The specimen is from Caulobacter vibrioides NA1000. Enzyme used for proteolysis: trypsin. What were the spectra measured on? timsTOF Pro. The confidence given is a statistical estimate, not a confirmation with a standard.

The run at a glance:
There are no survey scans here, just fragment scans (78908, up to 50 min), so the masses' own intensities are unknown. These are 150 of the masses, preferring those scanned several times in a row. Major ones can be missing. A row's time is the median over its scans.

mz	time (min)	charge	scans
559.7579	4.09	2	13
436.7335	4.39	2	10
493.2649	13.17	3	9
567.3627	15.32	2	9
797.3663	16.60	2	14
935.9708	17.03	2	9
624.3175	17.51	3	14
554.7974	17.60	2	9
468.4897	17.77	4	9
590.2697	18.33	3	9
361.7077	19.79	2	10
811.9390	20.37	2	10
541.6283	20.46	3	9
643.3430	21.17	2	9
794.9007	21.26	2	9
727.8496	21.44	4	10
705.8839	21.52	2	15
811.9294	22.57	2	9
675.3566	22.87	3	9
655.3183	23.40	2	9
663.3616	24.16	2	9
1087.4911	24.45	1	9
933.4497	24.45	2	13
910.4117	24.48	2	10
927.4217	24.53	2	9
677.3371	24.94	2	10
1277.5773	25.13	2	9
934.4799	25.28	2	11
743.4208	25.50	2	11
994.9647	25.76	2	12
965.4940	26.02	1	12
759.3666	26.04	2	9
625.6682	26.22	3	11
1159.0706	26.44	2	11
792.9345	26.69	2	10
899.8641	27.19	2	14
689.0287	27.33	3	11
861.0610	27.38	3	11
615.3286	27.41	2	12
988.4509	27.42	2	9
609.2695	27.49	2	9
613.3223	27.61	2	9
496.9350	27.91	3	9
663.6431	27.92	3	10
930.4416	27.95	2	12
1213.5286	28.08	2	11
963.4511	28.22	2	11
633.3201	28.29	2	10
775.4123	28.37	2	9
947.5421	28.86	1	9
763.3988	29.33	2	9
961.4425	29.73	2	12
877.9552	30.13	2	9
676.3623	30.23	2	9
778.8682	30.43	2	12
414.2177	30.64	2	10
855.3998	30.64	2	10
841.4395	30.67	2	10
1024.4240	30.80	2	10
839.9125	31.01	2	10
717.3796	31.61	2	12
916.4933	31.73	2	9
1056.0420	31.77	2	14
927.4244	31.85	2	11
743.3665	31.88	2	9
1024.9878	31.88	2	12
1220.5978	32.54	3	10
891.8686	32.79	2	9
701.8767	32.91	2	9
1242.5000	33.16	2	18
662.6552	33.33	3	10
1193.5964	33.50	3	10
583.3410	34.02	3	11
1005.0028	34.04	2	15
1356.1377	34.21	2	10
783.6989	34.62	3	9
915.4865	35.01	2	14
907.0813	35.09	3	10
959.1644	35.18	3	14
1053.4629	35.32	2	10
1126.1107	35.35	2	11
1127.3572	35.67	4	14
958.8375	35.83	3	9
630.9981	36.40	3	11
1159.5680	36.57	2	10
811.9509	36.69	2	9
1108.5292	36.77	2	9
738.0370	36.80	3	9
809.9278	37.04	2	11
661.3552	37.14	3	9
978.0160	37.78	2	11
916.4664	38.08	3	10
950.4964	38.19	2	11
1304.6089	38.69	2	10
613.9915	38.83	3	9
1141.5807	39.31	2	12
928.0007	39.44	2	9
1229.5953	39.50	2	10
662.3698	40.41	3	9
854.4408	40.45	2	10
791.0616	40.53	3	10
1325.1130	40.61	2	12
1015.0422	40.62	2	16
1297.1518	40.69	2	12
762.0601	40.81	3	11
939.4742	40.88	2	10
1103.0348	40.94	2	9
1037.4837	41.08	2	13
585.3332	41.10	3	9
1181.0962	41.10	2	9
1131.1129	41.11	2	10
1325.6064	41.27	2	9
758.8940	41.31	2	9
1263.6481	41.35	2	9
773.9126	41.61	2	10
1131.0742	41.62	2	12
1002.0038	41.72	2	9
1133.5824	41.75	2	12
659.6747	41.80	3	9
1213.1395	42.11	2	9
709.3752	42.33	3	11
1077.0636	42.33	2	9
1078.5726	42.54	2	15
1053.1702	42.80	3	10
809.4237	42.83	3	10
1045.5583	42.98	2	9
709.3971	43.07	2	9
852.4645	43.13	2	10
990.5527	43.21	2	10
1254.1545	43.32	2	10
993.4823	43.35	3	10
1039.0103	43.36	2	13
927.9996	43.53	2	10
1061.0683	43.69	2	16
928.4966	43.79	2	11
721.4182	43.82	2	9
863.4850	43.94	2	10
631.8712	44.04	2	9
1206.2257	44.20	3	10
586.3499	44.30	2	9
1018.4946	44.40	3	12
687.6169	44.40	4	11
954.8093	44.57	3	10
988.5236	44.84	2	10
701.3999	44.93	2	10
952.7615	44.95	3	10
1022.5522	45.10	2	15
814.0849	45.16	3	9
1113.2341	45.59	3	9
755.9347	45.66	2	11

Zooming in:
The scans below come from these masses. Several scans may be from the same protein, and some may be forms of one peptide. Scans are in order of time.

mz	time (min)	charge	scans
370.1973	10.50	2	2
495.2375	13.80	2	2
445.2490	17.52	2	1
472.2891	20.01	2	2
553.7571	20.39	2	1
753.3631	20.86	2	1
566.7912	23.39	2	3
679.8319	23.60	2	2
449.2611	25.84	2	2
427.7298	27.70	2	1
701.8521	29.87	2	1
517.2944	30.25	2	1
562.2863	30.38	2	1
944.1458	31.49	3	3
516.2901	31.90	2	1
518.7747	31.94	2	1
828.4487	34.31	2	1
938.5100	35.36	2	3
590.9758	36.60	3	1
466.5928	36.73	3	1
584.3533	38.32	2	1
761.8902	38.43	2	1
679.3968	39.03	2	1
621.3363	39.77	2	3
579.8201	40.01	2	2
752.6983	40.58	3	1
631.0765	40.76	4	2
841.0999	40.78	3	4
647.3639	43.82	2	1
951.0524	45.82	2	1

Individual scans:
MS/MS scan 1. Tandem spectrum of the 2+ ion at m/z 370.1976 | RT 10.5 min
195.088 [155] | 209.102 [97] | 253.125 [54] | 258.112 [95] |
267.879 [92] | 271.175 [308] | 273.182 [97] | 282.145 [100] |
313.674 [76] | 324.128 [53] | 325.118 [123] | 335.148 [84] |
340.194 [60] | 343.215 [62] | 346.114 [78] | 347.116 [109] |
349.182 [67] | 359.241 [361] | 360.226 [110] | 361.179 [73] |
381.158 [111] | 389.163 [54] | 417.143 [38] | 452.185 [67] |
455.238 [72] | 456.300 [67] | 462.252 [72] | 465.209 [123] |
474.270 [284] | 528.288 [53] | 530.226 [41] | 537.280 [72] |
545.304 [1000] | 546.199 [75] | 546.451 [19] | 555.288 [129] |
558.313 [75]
Fragment assignments: 195.088 b_2; 209.102 int HA; 271.175 y_2-NH3; 324.128 int HAD; 359.241 y_3; 381.158 b_4; 452.185 b_5; 474.270 y_4; 528.288 y_5-NH3; 545.304 y_5
Peptide call: GHADALR
Assignment confidence: confident, 98%
Source protein: N-methylhydantoinase HyuB (CCNA_02454, A0A0H3C9T9)

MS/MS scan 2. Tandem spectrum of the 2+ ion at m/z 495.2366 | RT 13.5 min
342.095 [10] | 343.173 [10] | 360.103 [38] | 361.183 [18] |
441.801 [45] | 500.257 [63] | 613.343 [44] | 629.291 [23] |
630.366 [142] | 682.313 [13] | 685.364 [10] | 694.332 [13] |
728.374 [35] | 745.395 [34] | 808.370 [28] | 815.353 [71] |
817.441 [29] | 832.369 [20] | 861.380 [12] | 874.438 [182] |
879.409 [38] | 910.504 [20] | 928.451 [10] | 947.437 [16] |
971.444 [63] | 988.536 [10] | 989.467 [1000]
Fragment assignments: 342.095 b_3-H2O; 343.173 y_3-H2O; 360.103 b_3; 361.183 y_3; 500.257 y_4-NH3; 613.343 y_5-NH3; 629.291 b_5; 630.366 y_5; 682.313 b_6-H2O; 728.374 y_6-NH3; 745.395 y_6; 815.353 b_7; 874.438 y_7; 989.467 precursor
Peptide call: DEDLRADR
Assignment confidence: confident, 99%
Source protein: Aspartate--tRNA(Asp/Asn) ligase (aspS, Q9A734)

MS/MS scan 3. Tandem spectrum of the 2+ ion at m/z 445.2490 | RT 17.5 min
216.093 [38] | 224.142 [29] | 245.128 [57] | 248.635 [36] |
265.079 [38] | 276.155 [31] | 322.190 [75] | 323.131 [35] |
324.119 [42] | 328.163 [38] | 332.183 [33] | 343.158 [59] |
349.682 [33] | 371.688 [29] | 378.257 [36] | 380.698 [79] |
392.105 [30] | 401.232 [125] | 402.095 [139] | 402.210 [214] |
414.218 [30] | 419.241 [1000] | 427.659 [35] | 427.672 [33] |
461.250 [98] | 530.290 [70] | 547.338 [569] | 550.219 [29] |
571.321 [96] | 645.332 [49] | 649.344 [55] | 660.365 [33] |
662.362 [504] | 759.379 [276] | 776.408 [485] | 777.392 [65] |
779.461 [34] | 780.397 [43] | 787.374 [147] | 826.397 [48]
Fragment assignments: 245.128 int PF; 322.190 y_2; 343.158 b_3; 349.682 b_6-NH3 2+; 401.232 y_3-H2O; 402.210 y_3-NH3; 419.241 y_3; 547.338 y_4; 645.332 y_5-NH3; 662.362 y_5; 759.379 y_6-NH3; 776.408 y_6
Peptide call: LNDKPFR
Assignment confidence: confident, 99%
Source protein: Zinc metalloprotease (CCNA_00251, A0A0H3C5H5)

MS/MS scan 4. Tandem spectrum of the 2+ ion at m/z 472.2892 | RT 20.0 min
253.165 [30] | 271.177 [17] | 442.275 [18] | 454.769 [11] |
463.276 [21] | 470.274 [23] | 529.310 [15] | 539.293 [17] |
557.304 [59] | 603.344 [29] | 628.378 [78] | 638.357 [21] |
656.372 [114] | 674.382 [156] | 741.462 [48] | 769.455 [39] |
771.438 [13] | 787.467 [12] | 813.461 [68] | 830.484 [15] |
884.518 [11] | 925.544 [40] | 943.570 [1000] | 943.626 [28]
Fragment assignments: 253.165 b_2-NH3; 271.177 y_2-NH3; 442.275 a_4; 470.274 b_4; 529.310 a_5; 539.293 b_5-H2O; 557.304 b_5; 603.344 y_5; 628.378 a_6; 638.357 b_6-H2O; 656.372 b_6; 674.382 y_6; 741.462 a_7; 769.455 b_7; 813.461 y_7-NH3; 830.484 y_7; 943.570 precursor
Peptide call: LRAESVIR
Assignment confidence: confident, 99%
Source protein: Aspartate--tRNA(Asp/Asn) ligase (aspS, Q9A734)

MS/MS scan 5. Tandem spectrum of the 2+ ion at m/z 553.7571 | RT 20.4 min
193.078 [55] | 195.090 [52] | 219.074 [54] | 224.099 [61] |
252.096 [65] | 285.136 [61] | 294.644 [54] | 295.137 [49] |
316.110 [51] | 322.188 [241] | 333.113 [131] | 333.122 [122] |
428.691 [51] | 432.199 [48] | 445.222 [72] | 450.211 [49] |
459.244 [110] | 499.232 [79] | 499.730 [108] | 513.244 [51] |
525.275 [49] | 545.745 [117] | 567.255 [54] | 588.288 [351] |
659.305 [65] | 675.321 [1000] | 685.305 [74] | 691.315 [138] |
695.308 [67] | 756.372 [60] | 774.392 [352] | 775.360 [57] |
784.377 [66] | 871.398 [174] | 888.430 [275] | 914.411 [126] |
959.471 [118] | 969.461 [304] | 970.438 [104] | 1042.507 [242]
Fragment assignments: 285.136 int HF; 294.644 y_4 2+; 322.188 y_2; 333.122 b_3; 432.199 b_4; 459.244 y_3; 588.288 y_4; 675.321 y_5; 756.372 y_6-H2O; 774.392 y_6; 871.398 y_7-NH3; 888.430 y_7; 959.471 y_8
Peptide call: M(+15.99)ANVSEHFR
Assignment confidence: confident, 99%
Source protein: Aspartate--tRNA(Asp/Asn) ligase (aspS, Q9A734)

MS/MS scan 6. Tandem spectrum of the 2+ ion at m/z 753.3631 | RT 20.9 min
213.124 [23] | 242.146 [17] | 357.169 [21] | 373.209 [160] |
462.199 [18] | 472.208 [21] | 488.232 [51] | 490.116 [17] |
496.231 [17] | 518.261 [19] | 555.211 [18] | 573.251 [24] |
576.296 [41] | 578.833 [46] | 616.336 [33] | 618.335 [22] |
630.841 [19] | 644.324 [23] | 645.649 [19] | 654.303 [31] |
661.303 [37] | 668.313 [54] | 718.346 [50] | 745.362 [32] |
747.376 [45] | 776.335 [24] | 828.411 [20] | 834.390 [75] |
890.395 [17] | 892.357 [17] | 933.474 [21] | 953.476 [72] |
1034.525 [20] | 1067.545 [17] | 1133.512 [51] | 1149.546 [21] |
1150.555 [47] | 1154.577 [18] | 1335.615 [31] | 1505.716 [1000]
Fragment assignments: none made
Peptide call: not identified

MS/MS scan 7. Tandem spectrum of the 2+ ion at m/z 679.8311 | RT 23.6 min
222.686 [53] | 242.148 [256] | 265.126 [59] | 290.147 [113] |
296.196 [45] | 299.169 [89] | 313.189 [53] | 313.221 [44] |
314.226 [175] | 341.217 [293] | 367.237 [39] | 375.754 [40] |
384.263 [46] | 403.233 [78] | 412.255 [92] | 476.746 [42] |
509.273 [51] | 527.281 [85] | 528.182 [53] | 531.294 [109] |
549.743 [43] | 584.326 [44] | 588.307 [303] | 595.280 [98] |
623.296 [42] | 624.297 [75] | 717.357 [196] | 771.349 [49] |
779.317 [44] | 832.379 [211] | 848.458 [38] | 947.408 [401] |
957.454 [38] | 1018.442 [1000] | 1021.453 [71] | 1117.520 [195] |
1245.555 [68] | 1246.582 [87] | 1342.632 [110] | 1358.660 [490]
Fragment assignments: 242.148 b_3; 290.147 y_2; 299.169 int GQI; 313.221 a_4; 341.217 b_4; 384.263 a_5; 403.233 y_3; 412.255 b_5; 509.273 b_6-H2O; 527.281 b_6; 531.294 y_4; 588.307 y_5; 623.296 y_12 2+; 624.297 b_7-H2O; 717.357 y_6; 771.349 b_8; 832.379 y_7; 947.408 y_8; 1018.442 y_9; 1117.520 y_10; 1245.555 y_12; 1358.660 precursor
Peptide call: IGAVADDEGQIDR
Assignment confidence: confident, 99%
Source protein: Alanine racemase (CCNA_03204, A0A0H3CCM6)

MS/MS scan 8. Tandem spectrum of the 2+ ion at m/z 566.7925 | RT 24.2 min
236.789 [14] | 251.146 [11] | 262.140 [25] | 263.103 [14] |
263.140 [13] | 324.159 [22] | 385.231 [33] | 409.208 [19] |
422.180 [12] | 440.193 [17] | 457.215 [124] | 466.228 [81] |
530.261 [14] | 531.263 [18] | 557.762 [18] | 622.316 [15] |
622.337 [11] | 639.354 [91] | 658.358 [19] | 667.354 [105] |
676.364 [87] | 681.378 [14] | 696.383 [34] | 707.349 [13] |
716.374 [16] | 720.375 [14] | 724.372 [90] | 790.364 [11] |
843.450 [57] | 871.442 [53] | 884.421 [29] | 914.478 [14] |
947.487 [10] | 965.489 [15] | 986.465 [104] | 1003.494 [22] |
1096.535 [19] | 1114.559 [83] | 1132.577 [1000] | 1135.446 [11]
Fragment assignments: 262.140 y_2; 409.208 y_3; 440.193 b_5-NH3; 457.215 b_5; 466.228 y_4; 530.261 int PLGFD; 639.354 a_7; 658.358 y_6-H2O; 667.354 b_7; 676.364 y_6; 707.349 b_8-NH3; 724.372 b_8; 843.450 a_9; 871.442 b_9; 947.487 y_8; 986.465 b_10; 1132.577 precursor
Peptide call: AGGRDPLGFDK
Assignment confidence: confident, 99%
Source protein: Alanine racemase (CCNA_03204, A0A0H3CCM6)

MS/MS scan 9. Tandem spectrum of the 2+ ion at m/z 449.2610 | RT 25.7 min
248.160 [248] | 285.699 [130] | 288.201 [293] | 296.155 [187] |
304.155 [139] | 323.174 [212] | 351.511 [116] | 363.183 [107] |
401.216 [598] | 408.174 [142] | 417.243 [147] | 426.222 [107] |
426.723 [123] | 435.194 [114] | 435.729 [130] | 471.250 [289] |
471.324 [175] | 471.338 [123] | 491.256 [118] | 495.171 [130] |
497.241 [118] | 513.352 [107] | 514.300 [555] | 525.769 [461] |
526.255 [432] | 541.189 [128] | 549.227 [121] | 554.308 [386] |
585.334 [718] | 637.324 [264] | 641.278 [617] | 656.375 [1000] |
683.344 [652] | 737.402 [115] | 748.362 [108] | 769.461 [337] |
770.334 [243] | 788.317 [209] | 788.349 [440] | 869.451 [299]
Fragment assignments: 401.216 y_3; 514.300 y_4; 585.334 y_5; 656.375 y_6; 769.461 y_7
Peptide call: QLAALPER
Assignment confidence: confident, 99%
Source protein: Zinc metalloprotease (CCNA_00251, A0A0H3C5H5)

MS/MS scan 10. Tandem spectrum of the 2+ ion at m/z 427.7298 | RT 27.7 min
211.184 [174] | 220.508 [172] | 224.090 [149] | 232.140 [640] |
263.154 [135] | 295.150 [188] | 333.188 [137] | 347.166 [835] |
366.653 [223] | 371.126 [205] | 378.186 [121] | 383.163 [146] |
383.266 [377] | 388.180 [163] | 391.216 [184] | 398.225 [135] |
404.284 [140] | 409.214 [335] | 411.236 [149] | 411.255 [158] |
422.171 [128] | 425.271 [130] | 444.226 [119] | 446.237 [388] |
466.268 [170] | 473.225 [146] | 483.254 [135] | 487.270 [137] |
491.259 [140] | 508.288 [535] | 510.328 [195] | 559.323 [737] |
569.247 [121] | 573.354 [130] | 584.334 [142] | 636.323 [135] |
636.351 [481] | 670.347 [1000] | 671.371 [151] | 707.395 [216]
Fragment assignments: 347.166 b_3; 391.216 y_3-H2O; 409.214 y_3; 446.237 b_4; 491.259 y_4-NH3; 508.288 y_4; 636.351 y_5; 707.395 y_6
Peptide call: FAQVFSR
Assignment confidence: probable, 95%
Source protein: Acyltransferase (CCNA_03052, A0A0H3CDT5)

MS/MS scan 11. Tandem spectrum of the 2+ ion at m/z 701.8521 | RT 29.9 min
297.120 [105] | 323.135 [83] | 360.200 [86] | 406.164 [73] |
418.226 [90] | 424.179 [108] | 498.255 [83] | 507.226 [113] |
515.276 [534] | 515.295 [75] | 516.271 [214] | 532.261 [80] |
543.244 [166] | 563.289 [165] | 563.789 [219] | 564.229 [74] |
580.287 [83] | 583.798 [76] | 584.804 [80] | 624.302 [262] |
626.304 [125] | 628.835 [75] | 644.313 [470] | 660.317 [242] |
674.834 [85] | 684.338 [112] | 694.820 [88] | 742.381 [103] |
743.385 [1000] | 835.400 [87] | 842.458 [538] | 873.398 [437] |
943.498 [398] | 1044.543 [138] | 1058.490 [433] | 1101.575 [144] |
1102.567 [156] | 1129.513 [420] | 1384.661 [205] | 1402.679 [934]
Fragment assignments: 418.226 y_3; 498.255 y_4-NH3; 515.276 y_4; 543.244 b_6-H2O; 626.304 y_5-H2O; 644.313 y_5; 660.317 b_7; 743.385 y_6; 842.458 y_7; 943.498 y_8; 1044.543 y_9; 1101.575 y_10
Peptide call: EATGTTVVEPGWR
Assignment confidence: confident, 99%
Source protein: N-methylhydantoinase HyuB (CCNA_02454, A0A0H3C9T9)

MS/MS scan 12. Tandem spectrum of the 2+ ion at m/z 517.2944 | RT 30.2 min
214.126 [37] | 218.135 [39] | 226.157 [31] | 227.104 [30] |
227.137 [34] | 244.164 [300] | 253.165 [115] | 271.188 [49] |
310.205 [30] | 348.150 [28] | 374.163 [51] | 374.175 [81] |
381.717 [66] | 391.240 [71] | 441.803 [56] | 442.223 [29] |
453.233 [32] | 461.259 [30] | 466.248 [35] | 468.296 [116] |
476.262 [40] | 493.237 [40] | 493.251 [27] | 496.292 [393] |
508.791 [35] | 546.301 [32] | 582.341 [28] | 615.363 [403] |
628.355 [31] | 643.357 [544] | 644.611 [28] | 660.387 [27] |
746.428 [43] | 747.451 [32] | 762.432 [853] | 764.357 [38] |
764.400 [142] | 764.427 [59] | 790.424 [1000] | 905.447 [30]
Fragment assignments: 226.157 y_2-H2O; 227.104 int PE; 227.137 y_2-NH3; 244.164 y_2; 253.165 b_2-NH3; 391.240 y_3; 468.296 a_4; 496.292 b_4; 508.791 precursor-NH3 2+; 615.363 a_5; 643.357 b_5; 762.432 a_6; 764.400 y_6; 790.424 b_6
Peptide call: LRPEFFPK
Assignment confidence: confident, 99%
Source protein: N-methylhydantoinase HyuB (CCNA_02454, A0A0H3C9T9)

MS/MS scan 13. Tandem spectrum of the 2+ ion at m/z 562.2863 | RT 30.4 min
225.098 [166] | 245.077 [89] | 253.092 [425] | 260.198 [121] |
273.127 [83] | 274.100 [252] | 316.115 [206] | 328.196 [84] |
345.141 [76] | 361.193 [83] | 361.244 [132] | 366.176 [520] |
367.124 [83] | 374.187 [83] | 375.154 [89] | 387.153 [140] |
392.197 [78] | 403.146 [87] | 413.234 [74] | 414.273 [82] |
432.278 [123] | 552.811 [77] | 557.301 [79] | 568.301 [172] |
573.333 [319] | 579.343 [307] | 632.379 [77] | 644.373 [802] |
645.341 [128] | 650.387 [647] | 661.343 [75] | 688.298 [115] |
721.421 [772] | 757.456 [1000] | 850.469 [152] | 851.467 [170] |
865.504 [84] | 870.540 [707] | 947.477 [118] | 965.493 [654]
Fragment assignments: 260.198 y_2; 274.100 b_3; 316.115 int ADE; 361.244 y_3; 387.153 int ADEA; 403.146 b_4; 414.273 y_4-H2O; 432.278 y_4; 579.343 y_5; 632.379 y_6-H2O; 650.387 y_6; 721.421 y_7; 850.469 y_8; 947.477 y_9-H2O; 965.493 y_9
Peptide call: SADEAAFATLK
Assignment confidence: confident, 99%
Source protein: Alanine racemase (CCNA_03204, A0A0H3CCM6)

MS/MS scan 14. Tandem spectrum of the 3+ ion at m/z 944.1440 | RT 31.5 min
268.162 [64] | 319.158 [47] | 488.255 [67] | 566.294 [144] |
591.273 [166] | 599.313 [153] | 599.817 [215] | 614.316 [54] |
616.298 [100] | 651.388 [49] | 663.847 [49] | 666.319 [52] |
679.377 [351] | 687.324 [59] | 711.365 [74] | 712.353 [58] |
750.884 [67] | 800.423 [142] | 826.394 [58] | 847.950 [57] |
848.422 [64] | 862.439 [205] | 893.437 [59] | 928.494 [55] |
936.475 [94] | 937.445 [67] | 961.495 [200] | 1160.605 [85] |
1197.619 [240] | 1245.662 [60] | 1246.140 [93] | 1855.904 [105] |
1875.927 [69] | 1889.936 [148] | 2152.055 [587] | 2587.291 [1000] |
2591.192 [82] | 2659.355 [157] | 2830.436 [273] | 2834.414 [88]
Fragment assignments: 566.294 b_6; 599.313 y_12 2+; 599.817 y_12 2+ M+1; 614.316 y_6; 663.847 y_13 2+; 679.377 b_7; 800.423 y_8; 847.950 y_17 2+; 928.494 y_9; 1197.619 y_12; 2152.055 y_22; 2587.291 y_26; 2830.436 precursor
Peptide call: TAAPPQIPSDGTPVATEPTAQSVSHVSGK
Assignment confidence: probable, 90%
Source protein: Acyltransferase (CCNA_03052, A0A0H3CDT5)

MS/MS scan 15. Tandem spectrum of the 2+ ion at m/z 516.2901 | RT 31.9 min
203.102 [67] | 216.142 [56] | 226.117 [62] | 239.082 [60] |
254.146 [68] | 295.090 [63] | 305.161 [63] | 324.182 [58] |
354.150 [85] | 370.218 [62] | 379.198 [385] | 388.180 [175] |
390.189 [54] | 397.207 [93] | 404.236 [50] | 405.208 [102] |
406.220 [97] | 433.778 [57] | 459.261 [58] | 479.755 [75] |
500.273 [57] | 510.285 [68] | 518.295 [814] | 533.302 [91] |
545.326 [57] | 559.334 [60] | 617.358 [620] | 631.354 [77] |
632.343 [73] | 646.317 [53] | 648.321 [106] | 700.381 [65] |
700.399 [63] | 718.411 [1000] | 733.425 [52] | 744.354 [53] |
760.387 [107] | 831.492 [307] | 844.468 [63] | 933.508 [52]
Fragment assignments: 388.180 y_3-NH3; 397.207 b_4-H2O; 405.208 y_3; 500.273 y_4-H2O; 518.295 y_4; 617.358 y_5; 700.399 y_6-H2O; 718.411 y_6; 831.492 y_7
Peptide call: EALTVLTER
Assignment confidence: confident, 99%
Source protein: Zinc metalloprotease (CCNA_00251, A0A0H3C5H5)

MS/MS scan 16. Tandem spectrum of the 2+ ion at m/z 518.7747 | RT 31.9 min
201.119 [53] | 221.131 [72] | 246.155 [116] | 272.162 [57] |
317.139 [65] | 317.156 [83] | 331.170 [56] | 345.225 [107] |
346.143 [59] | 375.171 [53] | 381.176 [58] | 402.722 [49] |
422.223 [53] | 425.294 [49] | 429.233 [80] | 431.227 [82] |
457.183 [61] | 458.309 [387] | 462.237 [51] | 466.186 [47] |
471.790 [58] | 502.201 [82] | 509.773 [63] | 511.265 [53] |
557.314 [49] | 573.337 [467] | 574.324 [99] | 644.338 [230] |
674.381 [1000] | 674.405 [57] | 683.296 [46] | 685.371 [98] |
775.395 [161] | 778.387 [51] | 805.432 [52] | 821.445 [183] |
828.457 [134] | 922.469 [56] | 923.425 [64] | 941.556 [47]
Fragment assignments: 246.155 y_2; 345.225 y_3; 402.722 y_7-NH3 2+; 429.233 int TDIV; 458.309 y_4; 509.773 precursor-H2O 2+; 573.337 y_5; 674.381 y_6; 821.445 y_7
Peptide call: GGTFTDIVAR
Assignment confidence: confident, 99%
Source protein: N-methylhydantoinase HyuB (CCNA_02454, A0A0H3C9T9)

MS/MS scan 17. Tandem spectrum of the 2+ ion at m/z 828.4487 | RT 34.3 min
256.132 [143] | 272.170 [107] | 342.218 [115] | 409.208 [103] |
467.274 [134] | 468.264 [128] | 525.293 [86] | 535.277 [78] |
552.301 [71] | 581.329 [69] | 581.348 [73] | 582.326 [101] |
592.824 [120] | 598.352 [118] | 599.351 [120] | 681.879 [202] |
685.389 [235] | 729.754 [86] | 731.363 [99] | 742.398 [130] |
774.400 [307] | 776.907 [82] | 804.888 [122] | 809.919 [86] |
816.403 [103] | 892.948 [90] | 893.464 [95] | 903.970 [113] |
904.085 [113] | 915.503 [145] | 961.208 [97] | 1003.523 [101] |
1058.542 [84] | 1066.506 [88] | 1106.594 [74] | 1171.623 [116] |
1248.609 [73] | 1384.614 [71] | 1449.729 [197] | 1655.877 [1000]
Fragment assignments: 581.329 b_6-NH3; 598.352 b_6; 685.389 b_7; 742.398 b_8; 893.464 b_10-NH3; 1058.542 y_12; 1106.594 b_13-NH3; 1171.623 y_13; 1655.877 precursor
Peptide call: GKDAILSGPAGGVVGMAR
Assignment confidence: possible, 60%
Source protein: N-methylhydantoinase HyuB (CCNA_02454, A0A0H3C9T9), if the peptide is right

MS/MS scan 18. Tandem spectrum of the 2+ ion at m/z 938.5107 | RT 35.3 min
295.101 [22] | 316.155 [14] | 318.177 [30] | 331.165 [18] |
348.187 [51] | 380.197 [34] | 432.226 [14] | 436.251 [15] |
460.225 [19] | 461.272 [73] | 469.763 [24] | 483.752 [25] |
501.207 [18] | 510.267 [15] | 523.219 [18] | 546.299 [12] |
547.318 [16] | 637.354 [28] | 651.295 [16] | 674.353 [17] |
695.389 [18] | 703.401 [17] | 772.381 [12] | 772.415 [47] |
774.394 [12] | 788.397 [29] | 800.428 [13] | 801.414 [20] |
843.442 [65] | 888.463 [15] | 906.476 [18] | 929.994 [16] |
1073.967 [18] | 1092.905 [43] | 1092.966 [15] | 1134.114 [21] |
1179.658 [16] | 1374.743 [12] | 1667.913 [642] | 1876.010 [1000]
Fragment assignments: 331.165 y_3-NH3; 348.187 y_3; 461.272 y_4; 772.415 b_9; 843.442 b_10; 929.994 precursor-NH3 2+; 1374.743 y_14; 1667.913 y_17; 1876.010 precursor
Peptide call: HAPPVAAGAAPSFQLISNK
Assignment confidence: probable, 90%
Source protein: Ribosomal RNA small subunit methyltransferase H (rsmH, B8H0A2)

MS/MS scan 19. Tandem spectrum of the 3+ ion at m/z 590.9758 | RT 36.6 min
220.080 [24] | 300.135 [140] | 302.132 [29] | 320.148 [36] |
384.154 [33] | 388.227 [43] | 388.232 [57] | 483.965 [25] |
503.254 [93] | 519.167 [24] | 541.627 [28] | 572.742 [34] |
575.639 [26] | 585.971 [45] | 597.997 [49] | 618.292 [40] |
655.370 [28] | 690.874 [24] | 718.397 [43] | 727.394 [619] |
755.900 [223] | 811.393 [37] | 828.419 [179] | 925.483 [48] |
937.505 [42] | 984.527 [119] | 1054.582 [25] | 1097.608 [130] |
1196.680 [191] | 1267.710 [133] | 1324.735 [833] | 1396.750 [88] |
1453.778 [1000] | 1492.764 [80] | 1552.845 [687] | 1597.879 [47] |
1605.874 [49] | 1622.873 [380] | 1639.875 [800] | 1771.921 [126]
Fragment assignments: 300.135 b_3-H2O; 388.232 y_4; 503.254 y_5; 618.292 y_6; 718.397 y_14-H2O 2+; 727.394 y_14 2+; 811.393 y_8-NH3; 828.419 y_8; 925.483 b_9-H2O; 984.527 y_9; 1097.608 y_10; 1196.680 y_11; 1267.710 y_12; 1324.735 y_13; 1453.778 y_14; 1552.845 y_15; 1622.873 y_16-NH3; 1639.875 y_16
Peptide call: MSVEGAVLRPLDDAAAR
Assignment confidence: confident, 99%
Source protein: N-methylhydantoinase HyuB (CCNA_02454, A0A0H3C9T9)

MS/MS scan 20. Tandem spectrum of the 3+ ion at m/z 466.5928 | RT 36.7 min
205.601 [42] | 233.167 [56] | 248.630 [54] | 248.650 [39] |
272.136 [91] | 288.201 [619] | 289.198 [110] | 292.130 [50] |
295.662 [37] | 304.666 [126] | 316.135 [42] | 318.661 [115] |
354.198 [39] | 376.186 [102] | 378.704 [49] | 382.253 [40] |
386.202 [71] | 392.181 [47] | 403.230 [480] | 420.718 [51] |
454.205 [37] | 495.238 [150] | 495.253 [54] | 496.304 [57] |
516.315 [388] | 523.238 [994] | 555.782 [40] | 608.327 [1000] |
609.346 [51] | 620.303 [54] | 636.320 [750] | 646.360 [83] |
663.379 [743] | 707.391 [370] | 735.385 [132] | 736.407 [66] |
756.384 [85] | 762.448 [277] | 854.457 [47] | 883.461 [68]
Fragment assignments: 272.136 b_2; 288.201 y_2; 318.661 b_6 2+; 376.186 int FID; 386.202 y_3-NH3; 403.230 y_3; 495.238 a_5; 516.315 y_4; 523.238 b_5; 555.782 b_10 2+; 608.327 a_6; 636.320 b_6; 646.360 y_5-NH3; 663.379 y_5; 707.391 a_7; 735.385 b_7; 762.448 y_6
Peptide call: RDHGGLVFIDLR
Assignment confidence: confident, 99%
Source protein: Aspartate--tRNA(Asp/Asn) ligase (aspS, Q9A734)

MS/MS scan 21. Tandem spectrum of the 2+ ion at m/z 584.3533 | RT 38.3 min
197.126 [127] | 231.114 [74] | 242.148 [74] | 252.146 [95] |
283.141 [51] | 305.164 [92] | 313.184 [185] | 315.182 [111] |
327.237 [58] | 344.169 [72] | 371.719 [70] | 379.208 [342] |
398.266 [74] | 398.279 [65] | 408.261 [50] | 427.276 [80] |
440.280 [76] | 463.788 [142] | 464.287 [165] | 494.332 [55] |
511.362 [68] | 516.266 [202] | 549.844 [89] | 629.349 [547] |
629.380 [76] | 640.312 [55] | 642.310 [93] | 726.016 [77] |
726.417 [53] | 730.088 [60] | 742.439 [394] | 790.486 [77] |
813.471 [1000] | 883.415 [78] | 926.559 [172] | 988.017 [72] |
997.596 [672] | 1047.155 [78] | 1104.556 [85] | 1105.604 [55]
Fragment assignments: 242.148 b_3; 305.164 y_2-NH3; 315.182 y_5 2+; 371.719 y_6 2+; 379.208 y_3; 408.261 b_5-H2O; 463.788 y_8 2+; 464.287 y_8 2+ M+1; 516.266 y_4; 629.349 y_5; 742.439 y_6; 813.471 y_7; 926.559 y_8; 997.596 y_9
Peptide call: AVAIALLHGFR
Assignment confidence: confident, 99%
Source protein: N-methylhydantoinase HyuB (CCNA_02454, A0A0H3C9T9)

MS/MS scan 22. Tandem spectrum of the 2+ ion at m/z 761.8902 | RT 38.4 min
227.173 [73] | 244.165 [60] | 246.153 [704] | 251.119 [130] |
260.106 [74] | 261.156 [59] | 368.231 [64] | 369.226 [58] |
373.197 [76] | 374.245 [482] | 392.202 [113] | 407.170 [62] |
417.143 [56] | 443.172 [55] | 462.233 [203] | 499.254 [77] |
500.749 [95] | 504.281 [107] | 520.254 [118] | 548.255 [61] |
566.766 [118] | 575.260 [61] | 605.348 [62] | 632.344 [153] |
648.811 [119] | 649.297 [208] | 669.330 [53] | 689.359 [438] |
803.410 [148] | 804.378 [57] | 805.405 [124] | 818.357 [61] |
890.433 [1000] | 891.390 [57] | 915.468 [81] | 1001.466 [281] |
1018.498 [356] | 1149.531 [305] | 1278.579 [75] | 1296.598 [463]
Fragment assignments: 227.173 b_2; 246.153 y_2; 260.106 int MQ; 374.245 b_3; 392.202 int LFM; 462.233 y_4; 500.749 y_10-H2O 2+; 566.766 y_11-NH3 2+; 575.260 y_11 2+; 632.344 y_6; 648.811 y_12 2+; 689.359 y_7; 803.410 y_8; 890.433 y_9; 1001.466 y_10-NH3; 1018.498 y_10; 1149.531 y_11; 1278.579 y_12-H2O; 1296.598 y_12
Peptide call: LLFMQSNGGLTDAR
Assignment confidence: confident, 99%
Source protein: N-methylhydantoinase HyuB (CCNA_02454, A0A0H3C9T9)

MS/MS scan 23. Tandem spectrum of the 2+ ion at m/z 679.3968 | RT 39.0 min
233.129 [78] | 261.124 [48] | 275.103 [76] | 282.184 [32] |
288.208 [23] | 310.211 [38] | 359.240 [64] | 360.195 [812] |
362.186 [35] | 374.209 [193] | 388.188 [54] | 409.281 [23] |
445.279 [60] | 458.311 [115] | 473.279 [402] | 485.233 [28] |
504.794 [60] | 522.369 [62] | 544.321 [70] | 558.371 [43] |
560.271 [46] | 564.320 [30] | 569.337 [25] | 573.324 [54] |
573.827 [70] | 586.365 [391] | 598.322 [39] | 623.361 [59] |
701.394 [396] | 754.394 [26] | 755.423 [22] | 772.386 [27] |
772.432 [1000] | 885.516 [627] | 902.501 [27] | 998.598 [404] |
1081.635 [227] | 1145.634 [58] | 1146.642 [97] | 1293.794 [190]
Fragment assignments: 288.208 y_2; 359.240 y_3; 360.195 b_3; 374.209 int M(+15.99)LL; 409.281 b_4-CH4SO; 458.311 y_4; 473.279 b_4; 522.369 b_5-CH4SO; 558.371 a_5; 564.320 y_10-H2O 2+; 569.337 y_5-NH3; 573.324 y_10 2+; 573.827 y_10 2+ M+1; 586.365 b_5; 701.394 y_6; 772.432 b_7; 885.516 y_8; 998.598 y_9; 1081.635 y_10-CH4SO; 1145.634 y_10
Peptide call: IVM(+15.99)LLADQVAIR
Assignment confidence: confident, 99%
Source protein: Aspartate--tRNA(Asp/Asn) ligase (aspS, Q9A734)

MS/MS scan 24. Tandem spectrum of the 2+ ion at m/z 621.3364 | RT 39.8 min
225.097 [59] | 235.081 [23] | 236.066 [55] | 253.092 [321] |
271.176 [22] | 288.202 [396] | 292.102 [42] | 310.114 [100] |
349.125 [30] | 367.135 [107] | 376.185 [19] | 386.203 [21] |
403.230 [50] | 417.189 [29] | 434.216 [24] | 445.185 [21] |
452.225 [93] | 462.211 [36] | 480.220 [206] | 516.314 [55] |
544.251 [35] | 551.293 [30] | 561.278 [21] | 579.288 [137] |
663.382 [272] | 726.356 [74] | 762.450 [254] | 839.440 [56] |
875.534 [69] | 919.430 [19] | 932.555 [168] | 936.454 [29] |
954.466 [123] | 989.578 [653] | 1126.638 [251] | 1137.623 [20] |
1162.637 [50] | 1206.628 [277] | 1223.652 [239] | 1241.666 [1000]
Compared with scan 20, this peptide measures about 156.10 Da lighter. Shared peaks include scan 20's y_2, y_3, y_4, y_5 and y_6. Moved by the same mass: scan 20's b_5 to 367.135 (b_4 here), b_6 to 480.220 (b_5 here), b_7 to 579.288 (b_6 here).
Fragment assignments: 225.097 a_2; 235.081 b_2-H2O; 253.092 b_2; 271.176 y_2-NH3; 288.202 y_2; 292.102 b_3-H2O; 310.114 b_3; 349.125 b_4-H2O; 367.135 b_4; 376.185 int FID; 386.203 y_3-NH3; 403.230 y_3; 452.225 a_5; 462.211 b_5-H2O; 480.220 b_5; 516.314 y_4; 551.293 a_6; 561.278 b_6-H2O; 579.288 b_6; 663.382 y_5; 726.356 b_7; 762.450 y_6; 839.440 b_8; 875.534 y_7; 932.555 y_8; 936.454 b_9-H2O; 954.466 b_9; 989.578 y_9; 1126.638 y_10; 1241.666 precursor
Peptide call: DHGGLVFIDLR
Assignment confidence: confident, 99%
Source protein: Aspartate--tRNA(Asp/Asn) ligase (aspS, Q9A734)

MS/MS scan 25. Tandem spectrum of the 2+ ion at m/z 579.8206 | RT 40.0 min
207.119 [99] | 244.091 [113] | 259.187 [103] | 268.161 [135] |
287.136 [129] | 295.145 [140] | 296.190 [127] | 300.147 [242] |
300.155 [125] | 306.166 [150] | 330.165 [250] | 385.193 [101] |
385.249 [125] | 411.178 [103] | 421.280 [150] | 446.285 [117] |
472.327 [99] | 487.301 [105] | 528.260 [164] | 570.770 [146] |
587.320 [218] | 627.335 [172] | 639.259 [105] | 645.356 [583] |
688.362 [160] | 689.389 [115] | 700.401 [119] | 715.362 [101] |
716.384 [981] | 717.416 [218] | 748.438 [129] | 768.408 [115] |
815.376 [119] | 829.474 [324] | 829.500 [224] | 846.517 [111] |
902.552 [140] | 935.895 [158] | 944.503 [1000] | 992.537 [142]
Fragment assignments: 287.136 y_2-NH3; 300.155 int DLA; 330.165 b_3; 645.356 y_5; 716.384 y_6; 829.474 y_7; 944.503 y_8
Peptide call: TLDLAEVIER
Assignment confidence: probable, 90%
Source protein: Ribosomal RNA small subunit methyltransferase H (rsmH, B8H0A2)

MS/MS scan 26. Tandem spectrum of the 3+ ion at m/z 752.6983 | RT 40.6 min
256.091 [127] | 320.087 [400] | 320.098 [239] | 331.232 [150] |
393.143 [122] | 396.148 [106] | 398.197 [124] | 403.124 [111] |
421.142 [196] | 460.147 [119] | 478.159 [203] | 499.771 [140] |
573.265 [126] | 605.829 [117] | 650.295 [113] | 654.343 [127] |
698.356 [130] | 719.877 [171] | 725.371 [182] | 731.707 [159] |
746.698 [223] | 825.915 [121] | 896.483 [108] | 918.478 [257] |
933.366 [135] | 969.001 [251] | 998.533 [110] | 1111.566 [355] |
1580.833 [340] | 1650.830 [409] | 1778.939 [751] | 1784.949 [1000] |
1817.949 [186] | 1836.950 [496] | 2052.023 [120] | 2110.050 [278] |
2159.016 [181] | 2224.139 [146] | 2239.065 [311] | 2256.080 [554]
Fragment assignments: 256.091 b_3-CH4SO; 320.087 b_3; 331.232 y_3; 393.143 a_4; 403.124 b_4-H2O; 421.142 b_4; 460.147 b_5-H2O; 478.159 b_5; 605.829 y_11 2+; 719.877 y_13 2+; 746.698 precursor-H2O 3+; 896.483 y_8; 918.478 y_18 2+; 933.366 b_10; 969.001 y_19 2+; 1111.566 y_10; 1580.833 y_15; 1778.939 y_17; 1817.949 y_18-H2O; 2052.023 y_20; 2256.080 precursor
Peptide call: M(+15.99)GDTGPTAADLVNTLDHAELAK
Assignment confidence: confident, 99%
Source protein: Ribosomal RNA small subunit methyltransferase H (rsmH, B8H0A2)

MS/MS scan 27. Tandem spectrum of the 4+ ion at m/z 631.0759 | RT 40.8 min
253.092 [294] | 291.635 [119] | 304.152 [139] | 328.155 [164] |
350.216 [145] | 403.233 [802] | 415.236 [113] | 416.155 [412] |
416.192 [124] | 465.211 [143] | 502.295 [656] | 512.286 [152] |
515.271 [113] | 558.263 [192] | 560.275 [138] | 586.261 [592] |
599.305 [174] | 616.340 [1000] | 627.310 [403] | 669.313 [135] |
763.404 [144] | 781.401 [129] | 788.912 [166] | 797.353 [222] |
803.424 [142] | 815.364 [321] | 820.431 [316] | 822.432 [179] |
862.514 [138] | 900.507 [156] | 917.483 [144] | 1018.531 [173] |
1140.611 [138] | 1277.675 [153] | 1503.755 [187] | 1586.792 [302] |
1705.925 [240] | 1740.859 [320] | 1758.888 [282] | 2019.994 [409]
Fragment assignments: 253.092 b_2; 350.216 int VLH; 403.233 y_3; 416.155 b_3; 416.192 int PGFN; 465.211 int HPET; 502.295 y_4; 558.263 a_5; 586.261 b_5; 599.305 y_5-NH3; 616.340 y_5; 763.404 y_6; 788.912 y_14-NH3 2+; 797.353 b_7-H2O; 815.364 b_7; 820.431 y_7; 917.483 y_8; 1018.531 y_9; 1140.611 b_10; 1277.675 b_11; 1503.755 b_13; 1586.792 b_14-H2O; 1740.859 b_16-H2O; 1758.888 b_16; 2019.994 b_18
Peptide call: DHYGLTQLVLHPETPGFNVVER
Assignment confidence: confident, 99%
Source protein: Aspartate--tRNA(Asp/Asn) ligase (aspS, Q9A734)

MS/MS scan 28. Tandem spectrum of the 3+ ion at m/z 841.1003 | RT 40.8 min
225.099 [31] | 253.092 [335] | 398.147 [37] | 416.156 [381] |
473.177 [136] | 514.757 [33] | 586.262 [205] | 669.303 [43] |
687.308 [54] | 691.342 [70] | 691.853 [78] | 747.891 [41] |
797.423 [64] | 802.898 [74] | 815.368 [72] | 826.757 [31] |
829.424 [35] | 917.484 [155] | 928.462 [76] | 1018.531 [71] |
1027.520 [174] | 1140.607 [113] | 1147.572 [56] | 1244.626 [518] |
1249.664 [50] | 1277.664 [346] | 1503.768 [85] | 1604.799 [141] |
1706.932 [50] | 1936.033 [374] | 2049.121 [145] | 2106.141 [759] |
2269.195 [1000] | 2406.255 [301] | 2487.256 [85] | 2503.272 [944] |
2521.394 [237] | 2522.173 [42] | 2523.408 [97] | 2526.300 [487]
Same neutral mass as scan 27, at another charge and at about the same time. Shared peaks include that scan's b_3, b_5, b_7, b_10, b_11, b_13, y_8 and y_9.
Fragment assignments: 225.099 a_2; 253.092 b_2; 398.147 b_3-H2O; 416.156 b_3; 473.177 b_4; 586.262 b_5; 669.303 b_6-H2O; 687.308 b_6; 691.342 y_12 2+; 747.891 y_13 2+; 797.423 y_14 2+; 802.898 b_14 2+; 815.368 b_7; 917.484 y_8; 928.462 b_8; 1018.531 y_9; 1027.520 b_9; 1140.607 b_10; 1147.572 y_10; 1244.626 y_11; 1249.664 a_11; 1277.664 b_11; 1503.768 b_13; 1604.799 b_14; 1706.932 y_15; 1936.033 y_17; 2049.121 y_18; 2106.141 y_19; 2269.195 y_20; 2406.255 y_21
Peptide call: DHYGLTQLVLHPETPGFNVVER
Assignment confidence: confident, 99%
Source protein: Aspartate--tRNA(Asp/Asn) ligase (aspS, Q9A734)

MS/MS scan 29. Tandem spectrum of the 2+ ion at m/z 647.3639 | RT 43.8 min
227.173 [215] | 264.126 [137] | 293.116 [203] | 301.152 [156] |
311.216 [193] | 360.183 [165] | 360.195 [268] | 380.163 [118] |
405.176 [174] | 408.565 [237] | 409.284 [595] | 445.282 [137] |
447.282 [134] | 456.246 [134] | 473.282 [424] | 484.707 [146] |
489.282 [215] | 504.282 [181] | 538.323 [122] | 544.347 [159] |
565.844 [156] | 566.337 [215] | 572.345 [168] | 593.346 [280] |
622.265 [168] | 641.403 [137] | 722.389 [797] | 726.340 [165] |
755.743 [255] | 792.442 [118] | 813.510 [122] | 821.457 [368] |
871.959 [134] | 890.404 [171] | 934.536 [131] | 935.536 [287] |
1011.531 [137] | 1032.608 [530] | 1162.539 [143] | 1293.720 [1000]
Fragment assignments: 360.195 b_3; 409.284 int PVLV; 445.282 a_4; 473.282 b_4; 565.844 y_10 2+; 572.345 b_5; 593.346 y_5; 722.389 y_6; 821.457 y_7; 934.536 y_8
Peptide call: YPVLVEAFSIR
Assignment confidence: probable, 90%
Source protein: N-methylhydantoinase HyuB (CCNA_02454, A0A0H3C9T9)

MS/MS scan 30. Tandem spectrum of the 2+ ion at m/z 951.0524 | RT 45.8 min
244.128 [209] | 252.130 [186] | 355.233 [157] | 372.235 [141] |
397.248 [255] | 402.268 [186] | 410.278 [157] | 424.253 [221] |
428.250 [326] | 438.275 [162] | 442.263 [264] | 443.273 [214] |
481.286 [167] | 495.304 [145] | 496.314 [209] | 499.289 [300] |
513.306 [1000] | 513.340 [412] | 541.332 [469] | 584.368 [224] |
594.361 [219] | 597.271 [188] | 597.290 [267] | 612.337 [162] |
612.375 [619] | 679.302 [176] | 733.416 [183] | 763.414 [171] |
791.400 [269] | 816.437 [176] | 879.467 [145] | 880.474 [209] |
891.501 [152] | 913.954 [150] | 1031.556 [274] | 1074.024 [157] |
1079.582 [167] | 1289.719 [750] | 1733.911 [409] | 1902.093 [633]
Fragment assignments: 244.128 b_3; 355.233 int GLAL; 402.268 y_4; 428.250 b_5; 513.340 a_6; 541.332 b_6; 594.361 b_7-H2O; 612.375 b_7; 879.467 y_8; 1079.582 y_10; 1289.719 y_12
Peptide call: VSGLALAPLTVWGAYAALK
Assignment confidence: probable, 90%
Source protein: Succinate dehydrogenase hydrophobic membrane anchor subunit (CCNA_03643, A0A0H3CDM8)

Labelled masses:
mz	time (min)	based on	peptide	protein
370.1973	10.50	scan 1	GHADALR	N-methylhydantoinase HyuB (A0A0H3C9T9)
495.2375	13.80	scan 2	DEDLRADR	aspS
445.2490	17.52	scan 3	LNDKPFR	Zinc metalloprotease (A0A0H3C5H5)
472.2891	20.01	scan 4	LRAESVIR	aspS
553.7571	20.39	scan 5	M(+15.99)ANVSEHFR	aspS
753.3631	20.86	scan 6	no label	-
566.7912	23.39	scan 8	AGGRDPLGFDK	Alanine racemase (A0A0H3CCM6)
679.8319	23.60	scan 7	IGAVADDEGQIDR	Alanine racemase (A0A0H3CCM6)
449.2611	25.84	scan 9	QLAALPER	Zinc metalloprotease (A0A0H3C5H5)
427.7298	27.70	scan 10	FAQVFSR	Acyltransferase (A0A0H3CDT5)
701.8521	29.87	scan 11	EATGTTVVEPGWR	N-methylhydantoinase HyuB (A0A0H3C9T9)
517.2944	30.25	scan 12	LRPEFFPK	N-methylhydantoinase HyuB (A0A0H3C9T9)
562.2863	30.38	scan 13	SADEAAFATLK	Alanine racemase (A0A0H3CCM6)
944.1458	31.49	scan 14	TAAPPQIPSDGTPVATEPTAQSVSHVSGK	Acyltransferase (A0A0H3CDT5)
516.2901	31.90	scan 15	EALTVLTER	Zinc metalloprotease (A0A0H3C5H5)
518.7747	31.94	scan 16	GGTFTDIVAR	N-methylhydantoinase HyuB (A0A0H3C9T9)
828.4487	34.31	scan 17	GKDAILSGPAGGVVGMAR (uncertain)	N-methylhydantoinase HyuB (A0A0H3C9T9), if the peptide is right
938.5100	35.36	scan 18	HAPPVAAGAAPSFQLISNK	rsmH
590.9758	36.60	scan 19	MSVEGAVLRPLDDAAAR	N-methylhydantoinase HyuB (A0A0H3C9T9)
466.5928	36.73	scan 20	RDHGGLVFIDLR	aspS
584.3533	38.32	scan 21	AVAIALLHGFR	N-methylhydantoinase HyuB (A0A0H3C9T9)
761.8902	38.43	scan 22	LLFMQSNGGLTDAR	N-methylhydantoinase HyuB (A0A0H3C9T9)
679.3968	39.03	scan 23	IVM(+15.99)LLADQVAIR	aspS
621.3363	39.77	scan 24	DHGGLVFIDLR	aspS
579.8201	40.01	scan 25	TLDLAEVIER	rsmH
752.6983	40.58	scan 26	M(+15.99)GDTGPTAADLVNTLDHAELAK	rsmH
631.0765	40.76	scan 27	DHYGLTQLVLHPETPGFNVVER	aspS
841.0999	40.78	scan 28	DHYGLTQLVLHPETPGFNVVER	aspS
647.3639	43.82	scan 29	YPVLVEAFSIR	N-methylhydantoinase HyuB (A0A0H3C9T9)
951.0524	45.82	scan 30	VSGLALAPLTVWGAYAALK	Succinate dehydrogenase hydrophobic membrane anchor subunit (A0A0H3CDM8)

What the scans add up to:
- Scans 1, 11, 12, 16, 19, 21, 22 and 29: 8 peptides of N-methylhydantoinase HyuB (CCNA_02454, A0A0H3C9T9). These scans cover residues 13-22, 88-94, 125-141, 154-164, 230-243, 365-372, 643-655 and 1091-1101 of its 1192 residues. Scan 17 may belong here too.
- Scans 2, 4, 5, 20, 23, 24, 27 and 28: 7 peptides of Aspartate--tRNA(Asp/Asn) ligase (aspS, Q9A734). These scans cover residues 31-72, 222-229, 316-324 and 558-569 of its 609 residues.
- Scans 3, 9 and 15: 3 peptides of Zinc metalloprotease (CCNA_00251, A0A0H3C5H5). These scans cover residues 71-78, 89-95 and 129-137 of its 239 residues.
- Scans 7, 8 and 13: 3 peptides of Alanine racemase (CCNA_03204, A0A0H3CCM6). These scans cover residues 112-124, 192-202 and 331-341 of its 402 residues.
- Scans 10 and 14: 2 peptides of Acyltransferase (CCNA_03052, A0A0H3CDT5). These scans cover residues 2-30 and 65-71 of its 390 residues.
- Scans 18, 25 and 26: 3 peptides of Ribosomal RNA small subunit methyltransferase H (rsmH, B8H0A2). These scans cover residues 120-141, 171-180 and 258-276 of its 311 residues.